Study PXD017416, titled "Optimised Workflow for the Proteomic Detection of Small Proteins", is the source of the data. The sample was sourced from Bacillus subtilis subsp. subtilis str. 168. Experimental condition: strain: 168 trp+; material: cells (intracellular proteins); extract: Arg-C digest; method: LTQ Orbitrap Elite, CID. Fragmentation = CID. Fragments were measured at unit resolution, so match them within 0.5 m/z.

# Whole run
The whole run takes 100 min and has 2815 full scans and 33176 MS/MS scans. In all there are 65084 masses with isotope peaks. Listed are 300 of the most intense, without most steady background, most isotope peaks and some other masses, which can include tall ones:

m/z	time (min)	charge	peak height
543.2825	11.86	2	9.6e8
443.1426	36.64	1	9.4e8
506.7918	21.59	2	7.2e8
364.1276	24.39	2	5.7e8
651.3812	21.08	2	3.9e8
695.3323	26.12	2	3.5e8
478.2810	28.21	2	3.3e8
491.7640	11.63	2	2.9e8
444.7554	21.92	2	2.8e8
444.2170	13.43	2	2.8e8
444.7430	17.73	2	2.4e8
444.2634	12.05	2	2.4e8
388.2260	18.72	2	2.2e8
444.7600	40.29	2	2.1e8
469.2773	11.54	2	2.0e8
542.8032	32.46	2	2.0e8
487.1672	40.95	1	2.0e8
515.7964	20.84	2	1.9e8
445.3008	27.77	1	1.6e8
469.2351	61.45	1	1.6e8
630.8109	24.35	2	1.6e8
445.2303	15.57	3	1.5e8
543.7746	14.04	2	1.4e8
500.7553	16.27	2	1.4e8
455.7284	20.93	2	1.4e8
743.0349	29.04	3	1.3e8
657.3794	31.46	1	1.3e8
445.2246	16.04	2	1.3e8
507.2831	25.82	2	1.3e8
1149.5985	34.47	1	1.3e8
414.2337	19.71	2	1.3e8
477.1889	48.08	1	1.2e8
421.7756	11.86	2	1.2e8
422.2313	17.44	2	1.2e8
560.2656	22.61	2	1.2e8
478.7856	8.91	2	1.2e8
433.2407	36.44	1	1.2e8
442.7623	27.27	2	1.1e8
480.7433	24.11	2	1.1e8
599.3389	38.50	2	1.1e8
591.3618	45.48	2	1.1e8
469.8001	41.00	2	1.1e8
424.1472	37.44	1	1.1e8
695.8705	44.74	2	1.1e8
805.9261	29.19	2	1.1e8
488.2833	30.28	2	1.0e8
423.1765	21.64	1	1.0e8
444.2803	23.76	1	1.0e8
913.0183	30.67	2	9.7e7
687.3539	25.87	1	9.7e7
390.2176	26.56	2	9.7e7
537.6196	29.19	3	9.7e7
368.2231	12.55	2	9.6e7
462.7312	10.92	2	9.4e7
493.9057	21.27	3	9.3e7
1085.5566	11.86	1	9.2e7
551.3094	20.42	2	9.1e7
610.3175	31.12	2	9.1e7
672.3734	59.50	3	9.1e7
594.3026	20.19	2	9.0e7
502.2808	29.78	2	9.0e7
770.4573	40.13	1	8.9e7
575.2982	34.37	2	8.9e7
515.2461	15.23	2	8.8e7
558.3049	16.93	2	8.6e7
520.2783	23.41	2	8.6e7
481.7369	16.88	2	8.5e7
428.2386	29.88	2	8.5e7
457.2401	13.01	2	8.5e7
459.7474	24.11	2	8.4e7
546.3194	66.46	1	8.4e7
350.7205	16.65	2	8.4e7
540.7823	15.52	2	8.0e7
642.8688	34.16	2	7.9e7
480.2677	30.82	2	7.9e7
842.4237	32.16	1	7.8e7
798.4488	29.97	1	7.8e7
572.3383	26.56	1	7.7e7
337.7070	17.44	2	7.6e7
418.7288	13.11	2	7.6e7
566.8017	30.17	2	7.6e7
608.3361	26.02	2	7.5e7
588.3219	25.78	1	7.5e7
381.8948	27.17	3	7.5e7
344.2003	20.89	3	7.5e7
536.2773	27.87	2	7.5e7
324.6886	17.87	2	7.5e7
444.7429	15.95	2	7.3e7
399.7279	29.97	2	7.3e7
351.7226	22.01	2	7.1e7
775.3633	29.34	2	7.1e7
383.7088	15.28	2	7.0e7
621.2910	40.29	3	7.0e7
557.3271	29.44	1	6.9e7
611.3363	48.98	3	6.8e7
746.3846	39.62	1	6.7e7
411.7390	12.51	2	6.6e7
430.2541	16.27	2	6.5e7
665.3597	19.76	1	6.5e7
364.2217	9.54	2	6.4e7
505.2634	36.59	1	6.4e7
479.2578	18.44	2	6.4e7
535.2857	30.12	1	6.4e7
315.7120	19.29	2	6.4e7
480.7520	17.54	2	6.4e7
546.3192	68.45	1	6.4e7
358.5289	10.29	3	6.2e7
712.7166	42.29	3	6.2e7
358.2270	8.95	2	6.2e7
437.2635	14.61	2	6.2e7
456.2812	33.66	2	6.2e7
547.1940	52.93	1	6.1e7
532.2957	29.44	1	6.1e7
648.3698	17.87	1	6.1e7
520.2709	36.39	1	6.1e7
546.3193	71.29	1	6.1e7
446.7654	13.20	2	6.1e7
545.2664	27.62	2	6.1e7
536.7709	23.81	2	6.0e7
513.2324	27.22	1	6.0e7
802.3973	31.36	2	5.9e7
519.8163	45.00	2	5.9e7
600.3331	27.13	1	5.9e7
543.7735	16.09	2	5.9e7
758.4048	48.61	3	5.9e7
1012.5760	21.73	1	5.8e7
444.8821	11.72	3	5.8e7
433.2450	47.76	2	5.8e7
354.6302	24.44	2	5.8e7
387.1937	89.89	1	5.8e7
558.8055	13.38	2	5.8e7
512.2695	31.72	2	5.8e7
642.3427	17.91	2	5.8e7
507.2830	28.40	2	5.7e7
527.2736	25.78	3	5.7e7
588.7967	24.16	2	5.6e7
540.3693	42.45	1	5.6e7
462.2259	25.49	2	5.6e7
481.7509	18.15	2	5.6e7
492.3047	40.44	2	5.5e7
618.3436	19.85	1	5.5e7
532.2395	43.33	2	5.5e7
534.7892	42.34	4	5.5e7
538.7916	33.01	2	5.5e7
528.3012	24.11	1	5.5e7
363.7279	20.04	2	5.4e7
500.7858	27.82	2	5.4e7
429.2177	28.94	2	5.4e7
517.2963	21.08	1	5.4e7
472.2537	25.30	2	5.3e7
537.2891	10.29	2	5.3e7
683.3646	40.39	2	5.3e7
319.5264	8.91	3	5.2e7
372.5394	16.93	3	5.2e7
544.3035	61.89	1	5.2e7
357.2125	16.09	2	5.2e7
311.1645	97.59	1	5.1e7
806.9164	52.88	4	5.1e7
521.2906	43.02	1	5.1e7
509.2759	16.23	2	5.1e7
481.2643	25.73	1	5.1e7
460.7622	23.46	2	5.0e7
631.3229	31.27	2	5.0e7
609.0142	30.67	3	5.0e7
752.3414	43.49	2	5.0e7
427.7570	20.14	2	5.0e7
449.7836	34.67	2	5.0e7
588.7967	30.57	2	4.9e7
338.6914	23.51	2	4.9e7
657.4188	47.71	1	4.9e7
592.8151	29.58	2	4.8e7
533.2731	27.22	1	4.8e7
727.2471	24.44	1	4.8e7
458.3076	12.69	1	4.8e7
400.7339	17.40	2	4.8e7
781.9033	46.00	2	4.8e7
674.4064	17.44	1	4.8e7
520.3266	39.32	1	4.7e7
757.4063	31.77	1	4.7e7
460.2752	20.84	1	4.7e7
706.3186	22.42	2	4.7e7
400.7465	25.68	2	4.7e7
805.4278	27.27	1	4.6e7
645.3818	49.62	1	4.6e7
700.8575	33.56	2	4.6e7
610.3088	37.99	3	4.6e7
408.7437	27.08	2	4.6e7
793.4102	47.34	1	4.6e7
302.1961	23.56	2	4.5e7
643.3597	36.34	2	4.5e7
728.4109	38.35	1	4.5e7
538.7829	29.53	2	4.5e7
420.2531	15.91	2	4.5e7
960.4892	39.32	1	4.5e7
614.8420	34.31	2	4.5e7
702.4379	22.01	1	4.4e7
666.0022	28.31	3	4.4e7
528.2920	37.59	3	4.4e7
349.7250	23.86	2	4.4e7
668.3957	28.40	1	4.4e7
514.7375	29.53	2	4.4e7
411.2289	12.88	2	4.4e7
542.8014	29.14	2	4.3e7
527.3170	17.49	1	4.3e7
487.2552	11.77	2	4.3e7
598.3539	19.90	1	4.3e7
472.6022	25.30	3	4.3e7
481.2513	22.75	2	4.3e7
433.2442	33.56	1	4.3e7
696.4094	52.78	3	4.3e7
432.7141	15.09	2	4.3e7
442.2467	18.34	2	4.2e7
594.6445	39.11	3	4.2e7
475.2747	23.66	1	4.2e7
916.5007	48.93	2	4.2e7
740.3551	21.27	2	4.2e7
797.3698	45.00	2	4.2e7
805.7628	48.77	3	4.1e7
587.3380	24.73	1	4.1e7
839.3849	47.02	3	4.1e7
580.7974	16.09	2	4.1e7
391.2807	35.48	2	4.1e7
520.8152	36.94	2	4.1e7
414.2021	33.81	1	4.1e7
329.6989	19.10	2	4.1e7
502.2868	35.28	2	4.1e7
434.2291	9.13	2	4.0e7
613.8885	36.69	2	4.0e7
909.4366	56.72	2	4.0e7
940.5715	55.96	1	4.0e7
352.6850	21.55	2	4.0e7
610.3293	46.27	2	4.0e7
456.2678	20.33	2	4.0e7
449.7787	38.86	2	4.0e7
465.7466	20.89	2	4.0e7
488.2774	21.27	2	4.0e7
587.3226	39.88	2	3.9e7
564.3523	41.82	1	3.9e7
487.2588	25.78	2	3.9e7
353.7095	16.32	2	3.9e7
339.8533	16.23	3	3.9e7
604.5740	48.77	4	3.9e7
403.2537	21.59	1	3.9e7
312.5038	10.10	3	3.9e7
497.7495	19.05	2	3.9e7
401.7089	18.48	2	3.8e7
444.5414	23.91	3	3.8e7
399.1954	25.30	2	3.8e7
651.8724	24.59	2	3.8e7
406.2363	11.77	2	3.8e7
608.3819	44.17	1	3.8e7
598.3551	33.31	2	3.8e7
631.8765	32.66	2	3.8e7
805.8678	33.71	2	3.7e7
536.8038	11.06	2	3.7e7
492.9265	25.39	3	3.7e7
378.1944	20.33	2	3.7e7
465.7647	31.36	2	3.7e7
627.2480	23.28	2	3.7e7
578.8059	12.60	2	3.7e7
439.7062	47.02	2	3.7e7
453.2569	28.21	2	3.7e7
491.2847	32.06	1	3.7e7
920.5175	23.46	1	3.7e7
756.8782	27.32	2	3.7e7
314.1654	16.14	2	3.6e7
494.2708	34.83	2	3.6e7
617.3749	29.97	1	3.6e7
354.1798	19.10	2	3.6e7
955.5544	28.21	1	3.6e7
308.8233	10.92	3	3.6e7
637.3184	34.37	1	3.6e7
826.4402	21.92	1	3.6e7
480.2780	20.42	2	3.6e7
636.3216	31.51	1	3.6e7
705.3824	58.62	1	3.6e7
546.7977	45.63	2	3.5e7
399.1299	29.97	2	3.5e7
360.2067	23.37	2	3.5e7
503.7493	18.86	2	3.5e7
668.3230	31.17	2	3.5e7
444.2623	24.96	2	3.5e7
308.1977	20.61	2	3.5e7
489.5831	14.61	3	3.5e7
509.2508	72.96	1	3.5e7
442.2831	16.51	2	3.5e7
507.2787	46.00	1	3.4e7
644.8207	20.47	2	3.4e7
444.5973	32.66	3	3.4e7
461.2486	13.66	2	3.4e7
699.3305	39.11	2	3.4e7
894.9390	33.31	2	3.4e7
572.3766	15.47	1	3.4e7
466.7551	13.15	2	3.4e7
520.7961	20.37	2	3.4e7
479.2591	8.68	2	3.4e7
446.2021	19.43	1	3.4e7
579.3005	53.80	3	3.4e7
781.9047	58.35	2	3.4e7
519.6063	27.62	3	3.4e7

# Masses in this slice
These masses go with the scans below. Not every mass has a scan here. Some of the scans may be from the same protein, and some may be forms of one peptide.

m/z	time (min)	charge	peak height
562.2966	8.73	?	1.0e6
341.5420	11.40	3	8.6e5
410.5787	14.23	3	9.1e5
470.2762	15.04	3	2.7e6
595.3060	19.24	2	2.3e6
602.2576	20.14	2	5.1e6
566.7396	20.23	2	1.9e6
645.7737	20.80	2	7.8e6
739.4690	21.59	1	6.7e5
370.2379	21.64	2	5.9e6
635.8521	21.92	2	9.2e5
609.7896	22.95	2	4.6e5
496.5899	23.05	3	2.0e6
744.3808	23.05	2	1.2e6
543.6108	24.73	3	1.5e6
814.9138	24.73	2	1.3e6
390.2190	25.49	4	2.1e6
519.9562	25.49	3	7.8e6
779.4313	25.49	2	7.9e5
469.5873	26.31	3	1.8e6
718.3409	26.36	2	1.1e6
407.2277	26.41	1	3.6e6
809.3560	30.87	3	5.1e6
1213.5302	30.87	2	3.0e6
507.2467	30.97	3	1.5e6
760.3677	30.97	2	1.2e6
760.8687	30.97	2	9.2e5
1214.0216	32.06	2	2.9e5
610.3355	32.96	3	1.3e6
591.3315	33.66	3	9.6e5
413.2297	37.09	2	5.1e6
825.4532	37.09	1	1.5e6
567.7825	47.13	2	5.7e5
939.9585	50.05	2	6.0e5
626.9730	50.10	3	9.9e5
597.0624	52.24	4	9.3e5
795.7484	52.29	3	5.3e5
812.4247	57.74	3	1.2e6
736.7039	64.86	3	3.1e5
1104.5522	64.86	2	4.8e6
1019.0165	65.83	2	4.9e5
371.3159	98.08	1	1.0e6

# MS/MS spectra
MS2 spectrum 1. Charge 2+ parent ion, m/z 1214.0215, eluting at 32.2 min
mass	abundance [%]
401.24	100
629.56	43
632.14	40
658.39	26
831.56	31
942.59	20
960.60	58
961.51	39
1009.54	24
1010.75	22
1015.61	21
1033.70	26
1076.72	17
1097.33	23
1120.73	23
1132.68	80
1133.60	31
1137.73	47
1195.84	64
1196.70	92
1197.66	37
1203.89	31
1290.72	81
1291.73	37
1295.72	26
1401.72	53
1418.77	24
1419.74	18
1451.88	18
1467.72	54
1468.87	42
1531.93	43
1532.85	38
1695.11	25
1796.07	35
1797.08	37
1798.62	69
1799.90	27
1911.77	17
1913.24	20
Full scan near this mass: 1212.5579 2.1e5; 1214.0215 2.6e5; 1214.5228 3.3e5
Fragment assignments: y(3) = 401.24 | y(5) = 629.56 | y(7) = 831.56 | y(8) = 960.60 | y(10) = 1132.68 | y(11) = 1203.89 | y(12) = 1290.72 | y(13) = 1418.77 | y(14) = 1531.93 | y(15) = 1695.11 | y(16) = 1796.07 | b(6) = 632.14 | b(9) = 1009.54 | b(10) = 1137.73 | b(12) = 1295.72 | b(14) = 1467.72 | b(18) = 1911.77 | y(8)-H2O = 942.59 | b(10)-NH3 = 1120.73 | y(8) iso1 = 961.51 | y(10) iso1 = 1133.60 | y(12) iso1 = 1291.73 | y(13) iso1 = 1419.74 | b(14) iso1 = 1468.87 | y(14) iso1 = 1532.85 | y(16) iso1 = 1797.08
Best match: KGDSQ(deam)DTYLQSAGDESDLDPER
Confidence in the match: 80%
Not ruled out: something else (confidence 20%)

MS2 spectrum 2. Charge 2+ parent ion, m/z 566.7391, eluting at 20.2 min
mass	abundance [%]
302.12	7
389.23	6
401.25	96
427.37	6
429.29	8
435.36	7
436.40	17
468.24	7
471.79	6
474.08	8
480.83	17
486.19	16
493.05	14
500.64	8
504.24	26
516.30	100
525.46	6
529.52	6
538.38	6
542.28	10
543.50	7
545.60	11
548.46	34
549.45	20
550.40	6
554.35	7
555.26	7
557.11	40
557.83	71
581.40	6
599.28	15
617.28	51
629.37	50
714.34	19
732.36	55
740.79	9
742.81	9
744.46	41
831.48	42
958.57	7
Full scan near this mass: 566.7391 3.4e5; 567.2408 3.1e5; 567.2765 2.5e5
Fragment assignments: y(3) = 401.25 | y(4) = 516.30 | y(5) = 629.37 | y(6) = 744.46 | y(7) = 831.48 | y(8)^2 = 480.83 | y(9)^2 = 538.38 | b(3) = 302.12 | b(4) = 389.23 | b(5) = 504.24 | b(6) = 617.28 | b(7) = 732.36 | b(9) = 958.57 | y(8)-H2O^2 = 471.79 | b(5)-H2O = 486.19 | b(6)-H2O = 599.28 | b(7)-H2O = 714.34 | p-H2O^2 = 557.83
Best match: GDESDLDPER
Confidence in the match: 99%
Not ruled out: none

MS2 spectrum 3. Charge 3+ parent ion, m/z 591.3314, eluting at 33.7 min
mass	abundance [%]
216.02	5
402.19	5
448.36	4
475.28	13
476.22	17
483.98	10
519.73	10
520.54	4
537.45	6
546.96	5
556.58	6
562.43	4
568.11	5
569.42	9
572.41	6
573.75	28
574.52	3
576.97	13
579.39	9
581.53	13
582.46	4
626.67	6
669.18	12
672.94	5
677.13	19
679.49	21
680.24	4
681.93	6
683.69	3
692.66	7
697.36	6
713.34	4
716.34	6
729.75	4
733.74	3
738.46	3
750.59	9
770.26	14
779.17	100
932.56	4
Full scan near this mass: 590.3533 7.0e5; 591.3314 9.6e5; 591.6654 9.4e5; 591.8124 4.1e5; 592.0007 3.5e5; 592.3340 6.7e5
Fragment assignments: y(7) = 697.36 | y(11)^2 = 576.97 | y(12)^2 = 626.67 | y(14)^2 = 750.59 | y(15)^2 = 779.17 | y(15)^3 = 519.73 | b(2) = 216.02 | y(6)-NH3 = 579.39 | y(7)-H2O = 679.49 | b(7)-NH3 = 716.34 | y(13)^2 or b(13)-H2O^2 = 677.13
Best match: SQGFTVIKTLTGHGIGR
Confidence in the match: 99%
Not ruled out: none

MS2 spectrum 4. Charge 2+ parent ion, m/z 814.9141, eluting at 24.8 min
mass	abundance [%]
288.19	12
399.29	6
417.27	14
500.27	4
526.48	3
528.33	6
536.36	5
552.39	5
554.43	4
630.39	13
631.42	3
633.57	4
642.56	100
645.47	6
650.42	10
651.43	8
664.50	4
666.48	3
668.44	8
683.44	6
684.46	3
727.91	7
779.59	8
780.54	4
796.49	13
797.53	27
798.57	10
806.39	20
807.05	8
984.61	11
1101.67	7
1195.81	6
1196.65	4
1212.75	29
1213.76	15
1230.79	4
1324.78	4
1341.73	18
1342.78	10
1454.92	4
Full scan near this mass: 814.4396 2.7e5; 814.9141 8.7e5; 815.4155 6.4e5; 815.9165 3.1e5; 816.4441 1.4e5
Fragment assignments: y(2) = 288.19 | y(3) = 417.27 | y(5) = 645.47 | y(9) = 1101.67 | y(10) = 1230.79 | b(4) = 528.33 | b(8) = 984.61 | b(10) = 1212.75 | b(11) = 1341.73 | b(11)-NH3 = 1324.78 | a(4) = 500.27 | b(10) iso1 = 1213.76 | b(11) iso1 = 1342.78
Best match: RIEEQQAELDEIR
Confidence in the match: 99%
Not ruled out: none

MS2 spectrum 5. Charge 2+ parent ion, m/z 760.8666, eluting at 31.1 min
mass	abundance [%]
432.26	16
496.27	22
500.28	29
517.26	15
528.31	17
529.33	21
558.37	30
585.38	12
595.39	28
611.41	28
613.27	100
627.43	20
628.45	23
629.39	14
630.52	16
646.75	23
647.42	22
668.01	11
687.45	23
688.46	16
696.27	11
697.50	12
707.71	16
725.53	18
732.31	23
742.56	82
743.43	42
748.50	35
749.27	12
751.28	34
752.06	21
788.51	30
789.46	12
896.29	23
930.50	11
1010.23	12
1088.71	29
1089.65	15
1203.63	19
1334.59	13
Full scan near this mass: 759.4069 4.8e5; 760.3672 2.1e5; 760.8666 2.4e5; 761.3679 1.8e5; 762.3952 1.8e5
Fragment assignments: y(4) = 517.26 | y(5) = 630.52 | y(6) = 687.45 | y(7) = 788.51 | y(10) = 1088.71 | y(11) = 1203.63 | y(12) = 1334.59 | y(12)^2 = 668.01 | b(4) = 432.26 | b(7) = 732.31 | y(4)-NH3 = 500.28 | b(6)-H2O = 528.31 | b(6)-NH3 = 529.33 | p-H2O^2 = 751.28 | y(7) iso1 = 789.46 | y(10) iso1 = 1089.65
Best match: GKMDGGWTGIVNER isolated at M+1
Confidence in the match: 99%
Not ruled out: none

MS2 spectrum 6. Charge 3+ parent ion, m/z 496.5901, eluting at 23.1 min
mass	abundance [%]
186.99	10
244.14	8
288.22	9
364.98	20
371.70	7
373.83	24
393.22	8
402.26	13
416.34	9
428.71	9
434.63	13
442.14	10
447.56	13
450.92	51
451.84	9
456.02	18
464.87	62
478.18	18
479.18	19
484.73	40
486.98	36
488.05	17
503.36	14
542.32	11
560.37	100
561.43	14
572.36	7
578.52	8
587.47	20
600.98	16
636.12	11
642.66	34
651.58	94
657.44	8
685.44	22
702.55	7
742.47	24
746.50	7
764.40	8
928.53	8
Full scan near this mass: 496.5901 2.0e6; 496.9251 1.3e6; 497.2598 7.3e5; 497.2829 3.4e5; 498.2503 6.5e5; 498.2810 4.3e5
Fragment assignments: y(2) = 288.22 | y(3) = 416.34 | y(4) = 503.36 | y(5) = 560.37 | y(6) = 746.50 | y(6)^2 = 373.83 | y(7)^2 = 402.26 | y(10)^2 = 587.47 | y(11)^2 = 651.58 | b(2) = 186.99 | b(5) = 572.36 | b(6) = 685.44 | b(7) = 742.47 | b(7)^2 = 371.70 | b(8) = 928.53 | b(8)^2 = 464.87 | b(11)^2 = 600.98 | b(12)^2 = 657.44 | y(5)-H2O = 542.32 | y(6)-H2O^2 = 364.98 | y(7)-H2O^2 = 393.22 | y(10)-H2O^2 = 578.52 | y(11)-H2O^2 = 642.66 | b(8)-H2O^2 = 456.02 | y(5) iso1 = 561.43
Best match: GEQKEIGWGSQIR
Confidence in the match: 99%
Not ruled out: none

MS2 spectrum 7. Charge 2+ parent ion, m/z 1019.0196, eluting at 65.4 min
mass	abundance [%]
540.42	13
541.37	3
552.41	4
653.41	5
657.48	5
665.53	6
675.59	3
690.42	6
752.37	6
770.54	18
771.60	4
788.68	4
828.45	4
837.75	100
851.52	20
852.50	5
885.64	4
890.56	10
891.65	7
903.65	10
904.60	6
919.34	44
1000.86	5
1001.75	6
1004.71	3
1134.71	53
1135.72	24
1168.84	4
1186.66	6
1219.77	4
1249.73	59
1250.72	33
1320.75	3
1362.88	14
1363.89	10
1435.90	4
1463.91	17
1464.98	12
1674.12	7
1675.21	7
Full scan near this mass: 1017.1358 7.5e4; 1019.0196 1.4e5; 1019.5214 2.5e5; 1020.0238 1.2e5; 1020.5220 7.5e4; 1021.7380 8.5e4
Fragment assignments: y(4) = 552.41 | y(5) = 665.53 | y(6) = 851.52 | y(9) = 1134.71 | y(10) = 1249.73 | y(11) = 1362.88 | y(12) = 1463.91 | y(14) = 1674.12 | y(14)^2 = 837.75 | y(15)^2 = 919.34 | b(6) = 675.59 | b(7) = 788.68 | b(8) = 903.65 | b(9) = 1000.86 | b(11) = 1186.66 | b(6)-H2O = 657.48 | b(7)-H2O = 770.54 | b(8)-H2O = 885.64 | b(11)-H2O = 1168.84 | y(6) iso1 = 852.50 | b(8) iso1 = 904.60 | y(9) iso1 = 1135.72 | y(10) iso1 = 1250.72 | y(11) iso1 = 1363.89 | y(12) iso1 = 1464.98 | y(14) iso1 = 1675.21
Best match: VTYPITIDPSVWIFDDR
Confidence in the match: 99%
Not ruled out: none

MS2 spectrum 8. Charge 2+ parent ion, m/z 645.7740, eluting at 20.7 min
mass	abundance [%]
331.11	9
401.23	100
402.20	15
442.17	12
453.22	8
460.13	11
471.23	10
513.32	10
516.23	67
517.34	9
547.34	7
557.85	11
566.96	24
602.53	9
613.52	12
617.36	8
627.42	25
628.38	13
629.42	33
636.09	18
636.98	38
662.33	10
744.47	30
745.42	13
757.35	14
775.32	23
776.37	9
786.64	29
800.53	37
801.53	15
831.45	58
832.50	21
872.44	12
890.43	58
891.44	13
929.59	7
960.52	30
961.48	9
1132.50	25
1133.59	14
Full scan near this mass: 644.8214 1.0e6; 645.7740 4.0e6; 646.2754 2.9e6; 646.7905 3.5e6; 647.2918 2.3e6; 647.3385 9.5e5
Against scan 2, this peptide measures about 158.07 Da heavier. Shared peaks include that scan's y(3), y(4), y(5), y(6) and y(7). Moved by the same mass: scan 2's b(3) to 460.13 (b(5) here), b(4) to 547.34 (b(6) here), b(5) to 662.33 (b(7) here), b(6) to 775.32 (b(8) here), b(7) to 890.43 (b(9) here).
Fragment assignments: y(3) = 401.23 | y(4) = 516.23 | y(5) = 629.42 | y(6) = 744.47 | y(7) = 831.45 | y(8) = 960.52 | y(10) = 1132.50 | y(10)^2 = 566.96 | y(11)^2 = 602.53 | b(4) = 331.11 | b(5) = 460.13 | b(6) = 547.34 | b(7) = 662.33 | b(8) = 775.32 | b(9) = 890.43 | b(5)-H2O = 442.17 | b(8)-H2O = 757.35 | b(9)-H2O = 872.44 | p-H2O^2 = 636.98 | y(3) iso1 = 402.20 | y(4) iso1 = 517.34 | y(6) iso1 = 745.42 | b(8) iso1 = 776.37 | y(7) iso1 = 832.50 | b(9) iso1 = 891.44 | y(8) iso1 = 961.48 | y(10) iso1 = 1133.59
Best match: SAGDESDLDPER
Confidence in the match: 99%
Not ruled out: none

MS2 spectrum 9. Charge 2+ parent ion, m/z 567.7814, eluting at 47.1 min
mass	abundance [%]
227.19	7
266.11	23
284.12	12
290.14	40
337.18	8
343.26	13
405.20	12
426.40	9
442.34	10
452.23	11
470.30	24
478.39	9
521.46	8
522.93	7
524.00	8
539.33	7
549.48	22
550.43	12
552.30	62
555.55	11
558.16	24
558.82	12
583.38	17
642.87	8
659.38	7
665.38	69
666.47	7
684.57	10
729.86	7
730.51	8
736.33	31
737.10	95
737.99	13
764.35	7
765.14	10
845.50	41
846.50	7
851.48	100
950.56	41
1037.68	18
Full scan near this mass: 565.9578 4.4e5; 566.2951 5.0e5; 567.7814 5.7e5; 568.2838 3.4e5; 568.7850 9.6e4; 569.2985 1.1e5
Against scan 7, this peptide measures about 902.48 Da lighter. Shared peaks include that scan's y(4), y(5) and y(6). Shifted by that mass: that scan's b(11) to 284.12 (b(3) here).
Fragment assignments: y(2) = 290.14 | y(3) = 405.20 | y(4) = 552.30 | y(5) = 665.38 | y(6) = 851.48 | y(6)^2 = 426.40 | y(7) = 950.56 | y(8) = 1037.68 | b(3) = 284.12 | b(4) = 470.30 | b(5) = 583.38 | b(6) = 730.51 | b(7) = 845.50 | b(3)-H2O = 266.11 | b(4)-H2O = 452.23 | a(4) = 442.34 | p-H2O^2 = 558.82 | y(5) iso1 = 666.47 | b(7) iso1 = 846.50
Best match: PSVWIFDDR
Confidence in the match: 99%
Not ruled out: none

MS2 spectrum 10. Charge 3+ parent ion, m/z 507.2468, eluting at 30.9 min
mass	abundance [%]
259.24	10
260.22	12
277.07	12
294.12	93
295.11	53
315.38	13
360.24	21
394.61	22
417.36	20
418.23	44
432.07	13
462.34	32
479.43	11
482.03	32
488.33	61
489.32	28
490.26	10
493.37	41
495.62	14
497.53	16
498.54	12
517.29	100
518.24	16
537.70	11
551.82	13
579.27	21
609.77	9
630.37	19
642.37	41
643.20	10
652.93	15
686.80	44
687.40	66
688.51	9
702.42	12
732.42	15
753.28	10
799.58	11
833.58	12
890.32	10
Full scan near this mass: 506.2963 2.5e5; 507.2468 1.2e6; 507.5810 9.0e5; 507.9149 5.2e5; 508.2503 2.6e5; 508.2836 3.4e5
Fragment assignments: y(3) = 418.23 | y(4) = 517.29 | y(4)^2 = 259.24 | y(5) = 630.37 | y(6) = 687.40 | y(7)^2 = 394.61 | b(4) = 432.07 | b(8)^2 = 417.36 | b(9) = 890.32 | b(11)^2 = 551.82 | b(10)-H2O^2 = 493.37 | y(4) iso1 = 518.24 | y(6) iso1 = 688.51
Best match: GKMDGGWTGIVNER
Confidence in the match: 99%
Not ruled out: none

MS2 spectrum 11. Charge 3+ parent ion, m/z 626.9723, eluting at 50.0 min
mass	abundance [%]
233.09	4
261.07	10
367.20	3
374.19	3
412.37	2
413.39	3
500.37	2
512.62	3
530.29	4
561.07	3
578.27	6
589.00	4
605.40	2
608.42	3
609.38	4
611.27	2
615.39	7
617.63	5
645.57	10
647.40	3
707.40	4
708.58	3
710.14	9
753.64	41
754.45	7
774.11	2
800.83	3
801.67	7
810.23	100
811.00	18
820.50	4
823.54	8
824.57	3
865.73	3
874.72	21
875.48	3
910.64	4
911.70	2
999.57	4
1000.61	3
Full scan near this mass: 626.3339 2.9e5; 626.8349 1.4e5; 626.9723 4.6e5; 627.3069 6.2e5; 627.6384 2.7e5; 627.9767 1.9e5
Fragment assignments: y(5) = 578.27 | y(6) = 707.40 | y(7) = 820.50 | y(10)^2 = 589.00 | y(11)^2 = 645.57 | y(12)^2 = 710.14 | y(13)^2 = 753.64 | y(14)^2 = 810.23 | y(15)^2 = 874.72 | b(2) = 261.07 | b(3) = 374.19 | b(9)^2 = 530.29 | b(13)^2 = 774.11 | a(2) = 233.09
Best match: MELSEIRAELENMASR
Confidence in the match: 99%
Not ruled out: none

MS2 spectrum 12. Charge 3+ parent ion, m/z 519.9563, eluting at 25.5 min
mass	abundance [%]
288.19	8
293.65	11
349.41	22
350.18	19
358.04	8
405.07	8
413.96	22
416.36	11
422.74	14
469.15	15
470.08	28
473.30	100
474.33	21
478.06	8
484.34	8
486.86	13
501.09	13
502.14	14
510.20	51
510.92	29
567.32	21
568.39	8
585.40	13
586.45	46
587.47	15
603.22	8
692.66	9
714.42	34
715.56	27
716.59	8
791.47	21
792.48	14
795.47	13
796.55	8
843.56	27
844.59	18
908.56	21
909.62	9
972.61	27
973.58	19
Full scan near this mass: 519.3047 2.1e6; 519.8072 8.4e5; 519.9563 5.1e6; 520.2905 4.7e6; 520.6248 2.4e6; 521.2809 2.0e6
Fragment assignments: y(2) = 288.19 | y(3) = 416.36 | y(4) = 473.30 | y(5) = 586.45 | b(4) = 484.34 | b(5) = 585.40 | b(6) = 714.42 | b(7) = 843.56 | b(8) = 972.61 | b(8)^2 = 486.86 | b(12)^2 = 692.66 | b(5)-H2O = 567.32 | y(4) iso1 = 474.33 | y(5) iso1 = 587.47
Best match: VRDLTEEELGKIR
Confidence in the match: 99%
Not ruled out: none

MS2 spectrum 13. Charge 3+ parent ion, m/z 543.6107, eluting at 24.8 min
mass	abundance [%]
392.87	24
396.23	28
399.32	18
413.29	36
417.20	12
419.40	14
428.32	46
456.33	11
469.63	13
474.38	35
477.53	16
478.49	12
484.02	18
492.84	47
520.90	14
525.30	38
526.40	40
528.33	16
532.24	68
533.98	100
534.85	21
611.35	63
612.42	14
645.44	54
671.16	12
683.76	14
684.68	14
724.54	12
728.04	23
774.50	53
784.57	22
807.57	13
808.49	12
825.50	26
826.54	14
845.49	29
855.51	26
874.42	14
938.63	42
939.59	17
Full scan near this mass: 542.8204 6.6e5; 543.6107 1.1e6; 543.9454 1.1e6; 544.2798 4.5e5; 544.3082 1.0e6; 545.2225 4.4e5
The same neutral mass as scan 4, at another charge and at about the same time. Shared peaks include scan 4's b(4), y(3) and y(5).
Fragment assignments: y(3) = 417.20 | y(4) = 532.24 | y(5) = 645.44 | y(6) = 774.50 | y(7) = 845.49 | b(3) = 399.32 | b(4) = 528.33 | b(6) = 784.57 | b(6)^2 = 392.87 | b(7) = 855.51 | b(7)^2 = 428.32 | b(8)^2 = 492.84 | b(7)-H2O^2 = 419.40 | b(8)-H2O^2 = 484.02 | b(12)^2 or y(12)-H2O^2 = 728.04
Best match: RIEEQQAELDEIR
Confidence in the match: 99%
Not ruled out: none

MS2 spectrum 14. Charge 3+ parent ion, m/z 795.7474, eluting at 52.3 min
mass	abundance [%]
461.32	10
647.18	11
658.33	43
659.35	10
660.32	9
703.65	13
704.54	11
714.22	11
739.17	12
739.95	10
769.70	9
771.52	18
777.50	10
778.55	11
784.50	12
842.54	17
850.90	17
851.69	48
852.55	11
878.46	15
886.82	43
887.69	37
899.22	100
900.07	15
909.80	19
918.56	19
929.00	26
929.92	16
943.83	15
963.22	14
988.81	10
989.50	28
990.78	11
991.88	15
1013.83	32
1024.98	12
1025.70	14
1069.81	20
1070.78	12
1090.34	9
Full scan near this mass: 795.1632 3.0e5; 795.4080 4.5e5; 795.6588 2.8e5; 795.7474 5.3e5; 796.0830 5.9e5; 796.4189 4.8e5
Fragment assignments: y(5) = 658.33 | y(6) = 771.52 | y(7) = 918.56 | y(8) = 989.50 | y(15)^2 = 899.22 | y(16)^2 = 963.22 | y(17)^2 = 1013.83 | b(4) = 461.32 | b(9) = 1025.70 | y(5) iso1 = 659.35
Best match: VFITKPIPEEIEAFIGEHC(cam)R
Confidence in the match: 99%
Not ruled out: none

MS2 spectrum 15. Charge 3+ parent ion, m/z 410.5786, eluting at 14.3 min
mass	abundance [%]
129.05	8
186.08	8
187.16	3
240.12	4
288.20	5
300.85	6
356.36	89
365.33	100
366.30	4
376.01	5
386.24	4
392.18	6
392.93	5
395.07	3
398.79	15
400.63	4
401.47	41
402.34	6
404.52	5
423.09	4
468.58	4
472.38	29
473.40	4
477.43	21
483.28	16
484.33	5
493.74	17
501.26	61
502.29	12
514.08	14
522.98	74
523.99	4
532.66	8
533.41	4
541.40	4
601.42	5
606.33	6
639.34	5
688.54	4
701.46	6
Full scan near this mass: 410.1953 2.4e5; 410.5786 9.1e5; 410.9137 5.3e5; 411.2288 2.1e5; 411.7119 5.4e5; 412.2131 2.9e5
Fragment assignments: y(2) = 288.20 | y(3) = 401.47 | y(5)^2 = 300.85 | y(6)^2 = 365.33 | y(9)^2 = 522.98 | b(2) = 186.08 | b(4) = 386.24 | b(5) = 501.26 | y(6)-H2O^2 = 356.36 | y(9)-H2O^2 = 514.08 | b(5)-H2O = 483.28 | y(4) or y(8)^2 = 472.38 | y(3) iso1 = 402.34 | b(5)-H2O iso1 = 484.33 | b(5) iso1 = 502.29
Best match: GKTVDEKALIR
Confidence in the match: 99%
Not ruled out: none

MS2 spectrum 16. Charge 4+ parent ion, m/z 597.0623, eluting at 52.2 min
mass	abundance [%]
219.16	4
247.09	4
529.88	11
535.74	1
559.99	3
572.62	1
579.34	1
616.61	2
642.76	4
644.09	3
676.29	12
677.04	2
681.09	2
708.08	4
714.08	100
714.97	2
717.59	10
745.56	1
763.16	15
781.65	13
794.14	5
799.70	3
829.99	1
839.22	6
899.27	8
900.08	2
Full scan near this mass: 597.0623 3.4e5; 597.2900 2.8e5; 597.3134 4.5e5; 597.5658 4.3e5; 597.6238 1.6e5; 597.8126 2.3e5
Fragment assignments: y(9)^2 = 559.99 | y(13)^2 = 794.14 | y(13)^3 = 529.88 | y(15)^2 = 899.27 | y(17)^3 = 676.29 | y(18)^3 = 714.08 | y(19)^3 = 763.16 | b(2) = 247.09 | b(7)-H2O = 781.65 | a(2) = 219.16
Best match: VFITKPIPEEIEAFIGEHC(cam)R
Confidence in the match: 99%
Not ruled out: none

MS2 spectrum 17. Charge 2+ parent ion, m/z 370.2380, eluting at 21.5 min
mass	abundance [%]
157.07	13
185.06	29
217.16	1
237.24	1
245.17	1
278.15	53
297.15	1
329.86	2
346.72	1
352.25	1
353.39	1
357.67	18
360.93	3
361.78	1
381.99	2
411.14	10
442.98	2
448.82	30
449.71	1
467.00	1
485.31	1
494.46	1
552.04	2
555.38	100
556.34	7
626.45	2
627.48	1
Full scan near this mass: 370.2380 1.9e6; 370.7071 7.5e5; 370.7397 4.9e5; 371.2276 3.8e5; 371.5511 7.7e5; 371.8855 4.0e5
Fragment assignments: y(5) = 555.38 | y(5)^2 = 278.15 | y(6) = 626.45 | b(2) = 185.06 | a(2) = 157.07 | y(5) iso1 = 556.34
Best match: IAPPTLK
Confidence in the match: 85%
Not ruled out: something else (confidence 15%)

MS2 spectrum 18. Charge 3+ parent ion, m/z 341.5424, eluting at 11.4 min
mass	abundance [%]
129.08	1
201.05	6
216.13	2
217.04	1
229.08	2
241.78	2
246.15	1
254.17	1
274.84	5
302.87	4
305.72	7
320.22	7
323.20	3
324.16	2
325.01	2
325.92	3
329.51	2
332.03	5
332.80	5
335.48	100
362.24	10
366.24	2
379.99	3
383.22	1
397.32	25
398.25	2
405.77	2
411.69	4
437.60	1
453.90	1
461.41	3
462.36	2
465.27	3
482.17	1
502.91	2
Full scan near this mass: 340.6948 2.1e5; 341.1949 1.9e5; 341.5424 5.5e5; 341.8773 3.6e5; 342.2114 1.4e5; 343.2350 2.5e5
Fragment assignments: y(5)^2 = 305.72 | y(6)^2 = 362.24 | y(7)^2 = 411.69 | b(2) = 201.05 | p-H2O^3 = 335.48
Best match: EAVLKVHAR
Confidence in the match: 90%
Not ruled out: none

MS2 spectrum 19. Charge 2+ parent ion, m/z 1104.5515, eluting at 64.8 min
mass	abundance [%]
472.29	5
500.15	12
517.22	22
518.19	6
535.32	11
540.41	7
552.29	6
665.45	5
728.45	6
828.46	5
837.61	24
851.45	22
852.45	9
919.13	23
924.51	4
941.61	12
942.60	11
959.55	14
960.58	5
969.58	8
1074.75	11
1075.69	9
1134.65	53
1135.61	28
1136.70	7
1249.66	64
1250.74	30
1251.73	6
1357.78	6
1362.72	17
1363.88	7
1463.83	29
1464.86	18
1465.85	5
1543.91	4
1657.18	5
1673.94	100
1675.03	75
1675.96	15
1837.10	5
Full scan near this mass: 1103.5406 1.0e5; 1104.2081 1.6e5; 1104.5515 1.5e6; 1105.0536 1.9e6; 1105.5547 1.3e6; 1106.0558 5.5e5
Against scan 7, the neutral mass is about 171.06 Da heavier. Recurring here: scan 7's y(6), y(9), y(10), y(11), y(12), y(14), y(14)^2 and y(15)^2. Shifted by that mass: that scan's b(7) to 959.55 (b(9) here), b(8) to 1074.75 (b(10) here), b(11) to 1357.78 (b(13) here).
Fragment assignments: y(4) = 552.29 | y(5) = 665.45 | y(6) = 851.45 | y(9) = 1134.65 | y(10) = 1249.66 | y(11) = 1362.72 | y(12) = 1463.83 | y(14) = 1673.94 | y(14)^2 = 837.61 | y(15) = 1837.10 | y(15)^2 = 919.13 | y(16)^2 = 969.58 | b(5) = 535.32 | b(9) = 959.55 | b(10) = 1074.75 | b(13) = 1357.78 | b(14) = 1543.91 | b(5)-H2O = 517.22 | b(7)-NH3 = 728.45 | b(8)-H2O = 828.46 | b(9)-H2O = 941.61 | y(6) iso1 = 852.45 | b(9) iso1 = 960.58 | b(10) iso1 = 1075.69 | y(9) iso1 = 1135.61 | y(10) iso1 = 1250.74 | y(11) iso1 = 1363.88 | y(12) iso1 = 1464.86 | y(14) iso1 = 1675.03
Best match: GNVTYPITIDPSVWIFDDR
Confidence in the match: 99%
Not ruled out: none

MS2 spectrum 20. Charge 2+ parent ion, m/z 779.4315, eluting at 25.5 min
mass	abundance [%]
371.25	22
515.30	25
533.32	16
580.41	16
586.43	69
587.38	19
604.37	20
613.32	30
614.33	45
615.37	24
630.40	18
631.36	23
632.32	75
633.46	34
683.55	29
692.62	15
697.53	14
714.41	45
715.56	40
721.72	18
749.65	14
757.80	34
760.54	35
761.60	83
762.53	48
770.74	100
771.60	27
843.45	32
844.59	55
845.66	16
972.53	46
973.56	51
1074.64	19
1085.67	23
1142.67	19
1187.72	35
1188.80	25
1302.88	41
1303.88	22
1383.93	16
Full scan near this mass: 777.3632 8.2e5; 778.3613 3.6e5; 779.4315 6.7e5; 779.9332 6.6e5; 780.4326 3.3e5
The same neutral mass as scan 12, in a different charge state and at about the same time. The peaks in common include that scan's b(6), b(7), b(8), b(12)^2 and y(5).
Fragment assignments: y(5) = 586.43 | y(7) = 844.59 | y(8) = 973.56 | y(9) = 1074.64 | y(10) = 1187.72 | y(11) = 1302.88 | b(3) = 371.25 | b(6) = 714.41 | b(7) = 843.45 | b(8) = 972.53 | b(9) = 1085.67 | b(10) = 1142.67 | b(12) = 1383.93 | b(12)^2 = 692.62 | y(6)-H2O = 697.53 | p-H2O^2 = 770.74 | y(5) iso1 = 587.38 | y(7) iso1 = 845.66 | y(10) iso1 = 1188.80 | y(11) iso1 = 1303.88
Best match: VRDLTEEELGKIR
Confidence in the match: 99%
Not ruled out: none

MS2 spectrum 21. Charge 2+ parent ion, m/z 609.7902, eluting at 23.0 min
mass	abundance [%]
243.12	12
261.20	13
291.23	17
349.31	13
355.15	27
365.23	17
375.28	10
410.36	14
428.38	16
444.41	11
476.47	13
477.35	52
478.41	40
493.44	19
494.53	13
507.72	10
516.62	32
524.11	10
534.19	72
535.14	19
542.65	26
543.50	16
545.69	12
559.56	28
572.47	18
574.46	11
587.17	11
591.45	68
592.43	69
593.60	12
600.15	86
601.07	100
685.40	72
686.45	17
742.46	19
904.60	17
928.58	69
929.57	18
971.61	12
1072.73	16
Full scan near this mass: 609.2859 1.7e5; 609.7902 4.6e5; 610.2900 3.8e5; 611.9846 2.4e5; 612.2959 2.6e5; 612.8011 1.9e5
Compared with scan 6, the neutral mass is about 269.18 Da lighter. The peaks in common include scan 6's b(5), b(6), b(7) and b(8). Shifted by that mass: scan 6's y(5) to 291.23 (y(3) here), y(6) to 477.35 (y(4) here).
Fragment assignments: y(3) = 291.23 | y(4) = 477.35 | y(5) = 534.19 | y(8) = 904.60 | b(5) = 572.47 | b(6) = 685.40 | b(7) = 742.46 | b(8) = 928.58 | b(9)^2 = 493.44 | b(10) = 1072.73 | p-H2O^2 = 601.07 | y(5) iso1 = 535.14 | b(6) iso1 = 686.45 | b(8) iso1 = 929.57
Best match: GEQKEIGWGSQ
Confidence in the match: 99%
Not ruled out: none

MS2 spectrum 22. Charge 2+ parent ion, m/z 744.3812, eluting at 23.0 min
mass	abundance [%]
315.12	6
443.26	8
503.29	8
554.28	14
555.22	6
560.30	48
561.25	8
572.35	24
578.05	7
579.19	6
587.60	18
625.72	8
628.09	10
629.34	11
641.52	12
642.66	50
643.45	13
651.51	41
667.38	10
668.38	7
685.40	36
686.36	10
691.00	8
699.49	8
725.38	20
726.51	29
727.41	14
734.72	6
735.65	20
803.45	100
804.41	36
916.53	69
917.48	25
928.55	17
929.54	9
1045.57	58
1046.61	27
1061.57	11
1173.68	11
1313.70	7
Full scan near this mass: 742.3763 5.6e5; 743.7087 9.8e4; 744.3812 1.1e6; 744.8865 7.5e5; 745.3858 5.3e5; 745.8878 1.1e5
Same neutral mass as scan 6, at another charge and at about the same time. Recurring here: that scan's b(5), b(6), b(8), y(4), y(5), y(10)^2 and y(11)^2.
Fragment assignments: y(4) = 503.29 | y(5) = 560.30 | y(7) = 803.45 | y(8) = 916.53 | y(9) = 1045.57 | y(10) = 1173.68 | y(10)^2 = 587.60 | y(11)^2 = 651.51 | b(3) = 315.12 | b(4) = 443.26 | b(5) = 572.35 | b(6) = 685.40 | b(8) = 928.55 | b(12) = 1313.70 | b(5)-H2O = 554.28 | b(6)-H2O = 667.38 | b(7)-NH3 = 725.38 | p-H2O^2 = 735.65 | y(5) iso1 = 561.25 | b(6) iso1 = 686.36 | y(7) iso1 = 804.41 | y(8) iso1 = 917.48 | b(8) iso1 = 929.54 | y(9) iso1 = 1046.61
Best match: GEQKEIGWGSQIR
Confidence in the match: 99%
Not ruled out: none

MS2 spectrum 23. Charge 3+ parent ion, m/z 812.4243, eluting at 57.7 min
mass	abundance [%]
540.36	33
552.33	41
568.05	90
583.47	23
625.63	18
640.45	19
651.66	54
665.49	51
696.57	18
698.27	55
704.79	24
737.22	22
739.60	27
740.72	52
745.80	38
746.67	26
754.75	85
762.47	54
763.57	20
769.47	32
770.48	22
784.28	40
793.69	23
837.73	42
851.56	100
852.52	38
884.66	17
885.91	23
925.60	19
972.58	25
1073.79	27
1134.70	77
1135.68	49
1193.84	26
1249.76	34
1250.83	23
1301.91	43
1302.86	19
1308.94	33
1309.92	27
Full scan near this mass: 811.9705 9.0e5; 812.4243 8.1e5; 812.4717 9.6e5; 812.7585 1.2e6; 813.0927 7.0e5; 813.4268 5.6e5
Against scan 19, the neutral mass is about 227.16 Da heavier. Recurring here: that scan's y(4), y(5), y(6), y(9), y(10) and y(14)^2. Moved by the same mass: that scan's b(5) to 762.47 (b(7) here), b(10) to 1301.91 (b(12) here).
Fragment assignments: y(4) = 552.33 | y(5) = 665.49 | y(6) = 851.56 | y(9) = 1134.70 | y(9)^2 = 568.05 | y(10) = 1249.76 | y(10)^2 = 625.63 | y(14)^2 = 837.73 | b(7) = 762.47 | b(9) = 972.58 | b(10) = 1073.79 | b(12) = 1301.91 | b(12)^2 = 651.66 | b(7) iso1 = 763.57 | y(6) iso1 = 852.52 | y(9) iso1 = 1135.68 | y(10) iso1 = 1250.83 | b(12) iso1 = 1302.86
Best match: VKGNVTYPITIDPSVWIFDDR
Confidence in the match: 90%
Not ruled out: none

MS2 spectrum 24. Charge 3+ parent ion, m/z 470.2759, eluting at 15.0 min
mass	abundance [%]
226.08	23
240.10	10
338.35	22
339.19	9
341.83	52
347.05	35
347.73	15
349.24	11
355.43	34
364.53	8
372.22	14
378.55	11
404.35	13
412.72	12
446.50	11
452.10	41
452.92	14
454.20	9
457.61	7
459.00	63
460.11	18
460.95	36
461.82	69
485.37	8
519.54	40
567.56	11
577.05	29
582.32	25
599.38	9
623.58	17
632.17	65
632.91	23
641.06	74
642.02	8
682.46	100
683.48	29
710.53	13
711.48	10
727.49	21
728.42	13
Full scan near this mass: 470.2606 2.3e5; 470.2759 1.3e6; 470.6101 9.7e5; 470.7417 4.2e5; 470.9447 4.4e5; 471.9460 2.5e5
Fragment assignments: y(6) = 682.46 | y(6)^2 = 341.83 | b(5) = 485.37 | b(7) = 727.49 | b(7)^2 = 364.53 | b(8)^2 = 412.72 | y(3)-NH3 = 372.22 | b(3)-H2O = 240.10 | b(7)-H2O^2 = 355.43 | b(11)^2 or y(10)-H2O^2 = 567.56 | y(6) iso1 = 683.48 | b(7) iso1 = 728.42
Best match: LGSLNELPPVLTR
Confidence in the match: 90%
Not ruled out: none

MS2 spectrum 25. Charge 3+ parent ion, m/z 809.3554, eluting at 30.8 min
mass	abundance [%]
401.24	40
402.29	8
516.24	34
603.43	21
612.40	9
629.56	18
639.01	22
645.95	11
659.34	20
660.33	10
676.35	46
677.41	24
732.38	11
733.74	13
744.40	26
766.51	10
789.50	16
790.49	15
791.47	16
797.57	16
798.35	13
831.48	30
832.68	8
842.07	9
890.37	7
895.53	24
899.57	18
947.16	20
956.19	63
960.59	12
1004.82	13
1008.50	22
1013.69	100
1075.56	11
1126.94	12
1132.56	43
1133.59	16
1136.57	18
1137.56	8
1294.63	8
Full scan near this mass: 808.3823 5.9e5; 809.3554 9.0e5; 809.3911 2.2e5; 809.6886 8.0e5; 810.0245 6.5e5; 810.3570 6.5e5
Against scan 8, the neutral mass is about 1135.51 Da heavier. Recurring here: that scan's y(3), y(6), y(7), y(8) and y(10).
Fragment assignments: y(3) = 401.24 | y(6) = 744.40 | y(7) = 831.48 | y(8) = 960.59 | y(9) = 1075.56 | y(10) = 1132.56 | y(12)^2 = 645.95 | y(14)^2 = 766.51 | b(7) = 732.38 | b(8) = 895.53 | b(9) = 1008.50 | b(10) = 1136.57 | b(12) = 1294.63 | b(13)^2 = 676.35 | b(14)^2 = 733.74 | b(16)^2 = 842.07 | b(17)^2 = 899.57 | b(19)^2 = 1013.69 | b(21)^2 = 1126.94 | b(11)-H2O^2 = 603.43 | b(12)-H2O^2 = 639.01 | b(15)-H2O^2 = 789.50 | b(17)-H2O^2 = 890.37 | y(4) or b(5) = 516.24 | b(11)^2 or y(5)-NH3 = 612.40 | b(18)-H2O^2 or y(17)-H2O^2 = 947.16 | y(17)^2 or b(18)^2 = 956.19 | y(3) iso1 = 402.29 | y(7) iso1 = 832.68 | y(10) iso1 = 1133.59 | b(10) iso1 = 1137.56
Best match: KGDSQDTYLQSAGDESDLDPER
Confidence in the match: 99%
Not ruled out: none

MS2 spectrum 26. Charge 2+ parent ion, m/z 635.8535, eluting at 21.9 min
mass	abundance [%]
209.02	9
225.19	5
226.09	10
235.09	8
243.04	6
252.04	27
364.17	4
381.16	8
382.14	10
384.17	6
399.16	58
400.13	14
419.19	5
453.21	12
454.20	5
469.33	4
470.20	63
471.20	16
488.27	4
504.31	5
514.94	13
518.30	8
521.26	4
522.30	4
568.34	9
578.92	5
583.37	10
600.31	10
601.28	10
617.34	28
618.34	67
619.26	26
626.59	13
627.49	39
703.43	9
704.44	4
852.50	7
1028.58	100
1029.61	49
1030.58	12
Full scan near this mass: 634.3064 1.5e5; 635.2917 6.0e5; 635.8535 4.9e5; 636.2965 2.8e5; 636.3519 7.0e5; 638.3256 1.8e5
Fragment assignments: y(6) = 703.43 | y(9) = 1028.58 | y(9)^2 = 514.94 | y(10)^2 = 578.92 | b(4) = 453.21 | b(5) = 568.34 | b(2)-H2O = 225.19 | b(2)-NH3 = 226.09 | b(4) iso1 = 454.20 | y(6) iso1 = 704.44 | y(9) iso1 = 1029.61
Best match: NKPLDETVNLK
Confidence in the match: 99%
Not ruled out: none

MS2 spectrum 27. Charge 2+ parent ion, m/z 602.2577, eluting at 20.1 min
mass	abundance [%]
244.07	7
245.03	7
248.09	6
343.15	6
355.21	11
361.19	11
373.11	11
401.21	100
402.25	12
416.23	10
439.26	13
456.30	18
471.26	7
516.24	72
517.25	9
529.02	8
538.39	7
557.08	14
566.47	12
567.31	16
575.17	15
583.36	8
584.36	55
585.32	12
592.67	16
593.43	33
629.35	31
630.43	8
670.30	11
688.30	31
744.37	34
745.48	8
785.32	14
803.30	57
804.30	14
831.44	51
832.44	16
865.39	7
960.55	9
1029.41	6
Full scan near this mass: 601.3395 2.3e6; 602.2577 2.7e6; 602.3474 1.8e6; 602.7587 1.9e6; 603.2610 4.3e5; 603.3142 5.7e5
Against scan 2, the neutral mass is about 71.04 Da heavier. Recurring here: that scan's y(3), y(4), y(5), y(6), y(7) and y(9)^2. Moved by the same mass: scan 2's b(3) to 373.11 (b(4) here), b(5) to 575.17 (b(6) here), b(6) to 688.30 (b(7) here), b(7) to 803.30 (b(8) here), b(9) to 1029.41 (b(10) here).
Fragment assignments: y(3) = 401.21 | y(4) = 516.24 | y(5) = 629.35 | y(6) = 744.37 | y(7) = 831.44 | y(7)^2 = 416.23 | y(8) = 960.55 | y(9)^2 = 538.39 | b(3) = 244.07 | b(4) = 373.11 | b(6) = 575.17 | b(7) = 688.30 | b(8) = 803.30 | b(10) = 1029.41 | b(4)-H2O = 355.21 | b(7)-H2O = 670.30 | b(8)-H2O = 785.32 | p-H2O^2 = 593.43 | y(3) iso1 = 402.25 | y(4) iso1 = 517.25 | y(5) iso1 = 630.43 | y(6) iso1 = 745.48 | b(8) iso1 = 804.30 | y(7) iso1 = 832.44
Best match: AGDESDLDPER
Confidence in the match: 99%
Not ruled out: none

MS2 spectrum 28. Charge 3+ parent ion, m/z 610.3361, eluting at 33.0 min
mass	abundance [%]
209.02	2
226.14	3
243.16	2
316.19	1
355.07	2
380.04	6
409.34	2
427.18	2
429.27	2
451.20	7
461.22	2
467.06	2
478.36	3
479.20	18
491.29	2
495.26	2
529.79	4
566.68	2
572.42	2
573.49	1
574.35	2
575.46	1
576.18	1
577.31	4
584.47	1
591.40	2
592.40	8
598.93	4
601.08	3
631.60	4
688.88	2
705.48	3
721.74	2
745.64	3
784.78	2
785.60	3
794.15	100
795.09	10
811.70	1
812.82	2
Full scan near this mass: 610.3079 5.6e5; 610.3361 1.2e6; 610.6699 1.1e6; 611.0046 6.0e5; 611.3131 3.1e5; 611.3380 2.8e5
Fragment assignments: y(5) = 577.31 | y(6) = 705.48 | y(11)^2 = 631.60 | y(12)^2 = 688.88 | y(13)^2 = 745.64 | y(14)^2 = 794.15 | y(14)^3 = 529.79 | b(2)-NH3 = 226.14 | b(13)-H2O^3 = 479.20
Best match: NKPLDETVNLKSIAMR
Confidence in the match: 99%
Not ruled out: none

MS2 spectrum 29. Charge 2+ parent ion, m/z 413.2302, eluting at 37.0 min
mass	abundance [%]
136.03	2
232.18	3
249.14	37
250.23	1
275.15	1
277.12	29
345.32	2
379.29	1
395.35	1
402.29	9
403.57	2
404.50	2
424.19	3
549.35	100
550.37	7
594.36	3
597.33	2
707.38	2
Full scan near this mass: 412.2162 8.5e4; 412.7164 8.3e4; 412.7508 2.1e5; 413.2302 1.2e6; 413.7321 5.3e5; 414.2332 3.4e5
Fragment assignments: y(2) = 232.18 | y(3) = 345.32 | y(4) = 402.29 | y(5) = 549.35 | b(2) = 277.12 | b(3) = 424.19 | b(5) = 594.36 | a(2) = 249.14 | p-H2O^2 = 404.50 | y(5) iso1 = 550.37
Best match: YIFGIGR
Confidence in the match: 98%
Not ruled out: none

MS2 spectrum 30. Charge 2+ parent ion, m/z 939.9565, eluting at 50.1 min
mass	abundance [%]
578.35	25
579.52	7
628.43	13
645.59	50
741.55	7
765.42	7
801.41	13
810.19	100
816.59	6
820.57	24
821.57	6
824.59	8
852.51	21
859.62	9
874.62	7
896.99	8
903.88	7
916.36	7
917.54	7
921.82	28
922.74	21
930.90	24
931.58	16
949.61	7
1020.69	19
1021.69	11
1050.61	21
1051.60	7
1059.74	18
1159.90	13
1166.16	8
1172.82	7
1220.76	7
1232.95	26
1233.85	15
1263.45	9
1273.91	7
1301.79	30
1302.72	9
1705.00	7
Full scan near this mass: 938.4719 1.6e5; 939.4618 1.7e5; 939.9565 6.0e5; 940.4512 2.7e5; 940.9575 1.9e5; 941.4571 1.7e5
Same neutral mass as scan 11, in a different charge state and at about the same time. The peaks in common include scan 11's y(5), y(7), y(11)^2, y(14)^2 and y(15)^2.
Fragment assignments: y(5) = 578.35 | y(7) = 820.57 | y(8) = 949.61 | y(9) = 1020.69 | y(11)^2 = 645.59 | y(14)^2 = 810.19 | y(15)^2 = 874.62 | b(7) = 859.62 | b(9) = 1059.74 | b(10) = 1172.82 | b(11) = 1301.79 | b(15) = 1705.00 | a(11) = 1273.91 | p-H2O^2 = 930.90 | y(5) iso1 = 579.52 | y(7) iso1 = 821.57 | y(9) iso1 = 1021.69 | b(11) iso1 = 1302.72
Best match: MELSEIRAELENMASR
Confidence in the match: 99%
Not ruled out: none

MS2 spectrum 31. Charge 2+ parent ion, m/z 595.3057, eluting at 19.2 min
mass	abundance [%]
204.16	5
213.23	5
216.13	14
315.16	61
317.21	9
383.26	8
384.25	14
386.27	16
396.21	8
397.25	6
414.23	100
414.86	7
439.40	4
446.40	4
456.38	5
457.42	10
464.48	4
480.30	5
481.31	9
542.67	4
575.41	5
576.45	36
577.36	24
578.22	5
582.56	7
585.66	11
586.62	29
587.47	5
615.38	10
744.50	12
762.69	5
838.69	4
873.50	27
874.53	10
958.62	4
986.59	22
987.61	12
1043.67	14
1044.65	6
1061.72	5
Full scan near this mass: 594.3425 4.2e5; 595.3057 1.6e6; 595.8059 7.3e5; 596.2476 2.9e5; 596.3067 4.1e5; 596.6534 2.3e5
Fragment assignments: y(2) = 204.16 | y(3) = 317.21 | y(4) = 446.40 | y(5) = 575.41 | b(5) = 615.38 | b(6) = 744.50 | b(7) = 873.50 | b(8) = 986.59 | b(9) = 1043.67 | a(8) = 958.62 | p-H2O^2 = 586.62 | b(7) iso1 = 874.53 | b(8) iso1 = 987.61 | b(9) iso1 = 1044.65
Best match: RDLTEEELGK
Confidence in the match: 99%
Not ruled out: none

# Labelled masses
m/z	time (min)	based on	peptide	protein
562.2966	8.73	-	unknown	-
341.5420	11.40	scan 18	EAVLKVHAR	ftsH
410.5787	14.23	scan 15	GKTVDEKALIR	yvcT
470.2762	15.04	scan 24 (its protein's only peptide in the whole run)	LGSLNELPPVLTR	DNA-binding protein (A0AAX3RLN1) (rests on one peptide)
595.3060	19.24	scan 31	RDLTEEELGK	rpsM
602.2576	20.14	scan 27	AGDESDLDPER	ylaL
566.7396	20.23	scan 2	GDESDLDPER	ylaL
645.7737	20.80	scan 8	SAGDESDLDPER	ylaL
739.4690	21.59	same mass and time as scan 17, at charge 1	IAPPTLK	ylaL
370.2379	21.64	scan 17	IAPPTLK	ylaL
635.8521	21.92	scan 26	NKPLDETVNLK	ftsH
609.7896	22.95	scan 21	GEQKEIGWGSQ	prfB
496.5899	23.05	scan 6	GEQKEIGWGSQIR	prfB
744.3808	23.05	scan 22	GEQKEIGWGSQIR	prfB
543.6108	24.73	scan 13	RIEEQQAELDEIR	prfB
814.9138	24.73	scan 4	RIEEQQAELDEIR	prfB
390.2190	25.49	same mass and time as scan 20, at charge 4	VRDLTEEELGKIR	rpsM
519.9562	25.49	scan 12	VRDLTEEELGKIR	rpsM
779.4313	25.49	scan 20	VRDLTEEELGKIR	rpsM
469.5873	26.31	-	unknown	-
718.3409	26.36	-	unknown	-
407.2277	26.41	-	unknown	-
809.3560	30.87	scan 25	KGDSQDTYLQSAGDESDLDPER	ylaL
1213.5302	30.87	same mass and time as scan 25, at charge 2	KGDSQDTYLQSAGDESDLDPER	ylaL
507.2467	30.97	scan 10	GKMDGGWTGIVNER	yndB
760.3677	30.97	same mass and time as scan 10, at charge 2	GKMDGGWTGIVNER	yndB
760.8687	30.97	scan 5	GKMDGGWTGIVNER isolated at M+1	yndB
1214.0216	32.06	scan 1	KGDSQ(deam)DTYLQSAGDESDLDPER (uncertain)	ylaL, if the peptide is right
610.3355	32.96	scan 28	NKPLDETVNLKSIAMR	ftsH
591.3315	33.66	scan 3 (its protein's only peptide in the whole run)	SQGFTVIKTLTGHGIGR	mapB (rests on one peptide)
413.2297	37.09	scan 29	YIFGIGR	rpsM
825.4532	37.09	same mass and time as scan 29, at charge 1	YIFGIGR	rpsM
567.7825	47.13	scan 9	PSVWIFDDR	ylaL
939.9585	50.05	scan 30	MELSEIRAELENMASR	prfB
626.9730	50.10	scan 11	MELSEIRAELENMASR	prfB
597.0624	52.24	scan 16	VFITKPIPEEIEAFIGEHC(cam)R	yvcT
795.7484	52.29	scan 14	VFITKPIPEEIEAFIGEHC(cam)R	yvcT
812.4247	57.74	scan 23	VKGNVTYPITIDPSVWIFDDR	ylaL
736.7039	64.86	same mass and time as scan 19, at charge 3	GNVTYPITIDPSVWIFDDR	ylaL
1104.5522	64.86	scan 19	GNVTYPITIDPSVWIFDDR	ylaL
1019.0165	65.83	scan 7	VTYPITIDPSVWIFDDR	ylaL
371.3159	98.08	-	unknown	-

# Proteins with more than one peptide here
- Scans 2, 7, 8, 9, 17, 19, 23, 25 and 27: 9 peptides of Uncharacterized protein YlaL (ylaL, O07636). These scans cover residues 6-26, 33-54 and 61-67 of its 161 residues. Scan 1 may belong here too.
- Scans 4, 6, 11, 13, 21, 22 and 30: 4 peptides of Peptide chain release factor 2 (prfB, P28367). These scans cover residues 1-16 and 298-323 of its 366 residues.
- Scans 12, 20, 29 and 31: 3 peptides of Small ribosomal subunit protein uS13 (rpsM, P20282). These scans cover residues 21-27 and 45-57 of its 121 residues.
- Scans 14, 15 and 16: 2 peptides of Probable 2-ketogluconate reductase (yvcT, O32264). These scans cover residues 6-25 and 241-251 of its 325 residues.
- Scans 18, 26 and 28: 3 peptides of ATP-dependent zinc metalloprotease FtsH (ftsH, P37476). These scans cover residues 337-361 of its 637 residues.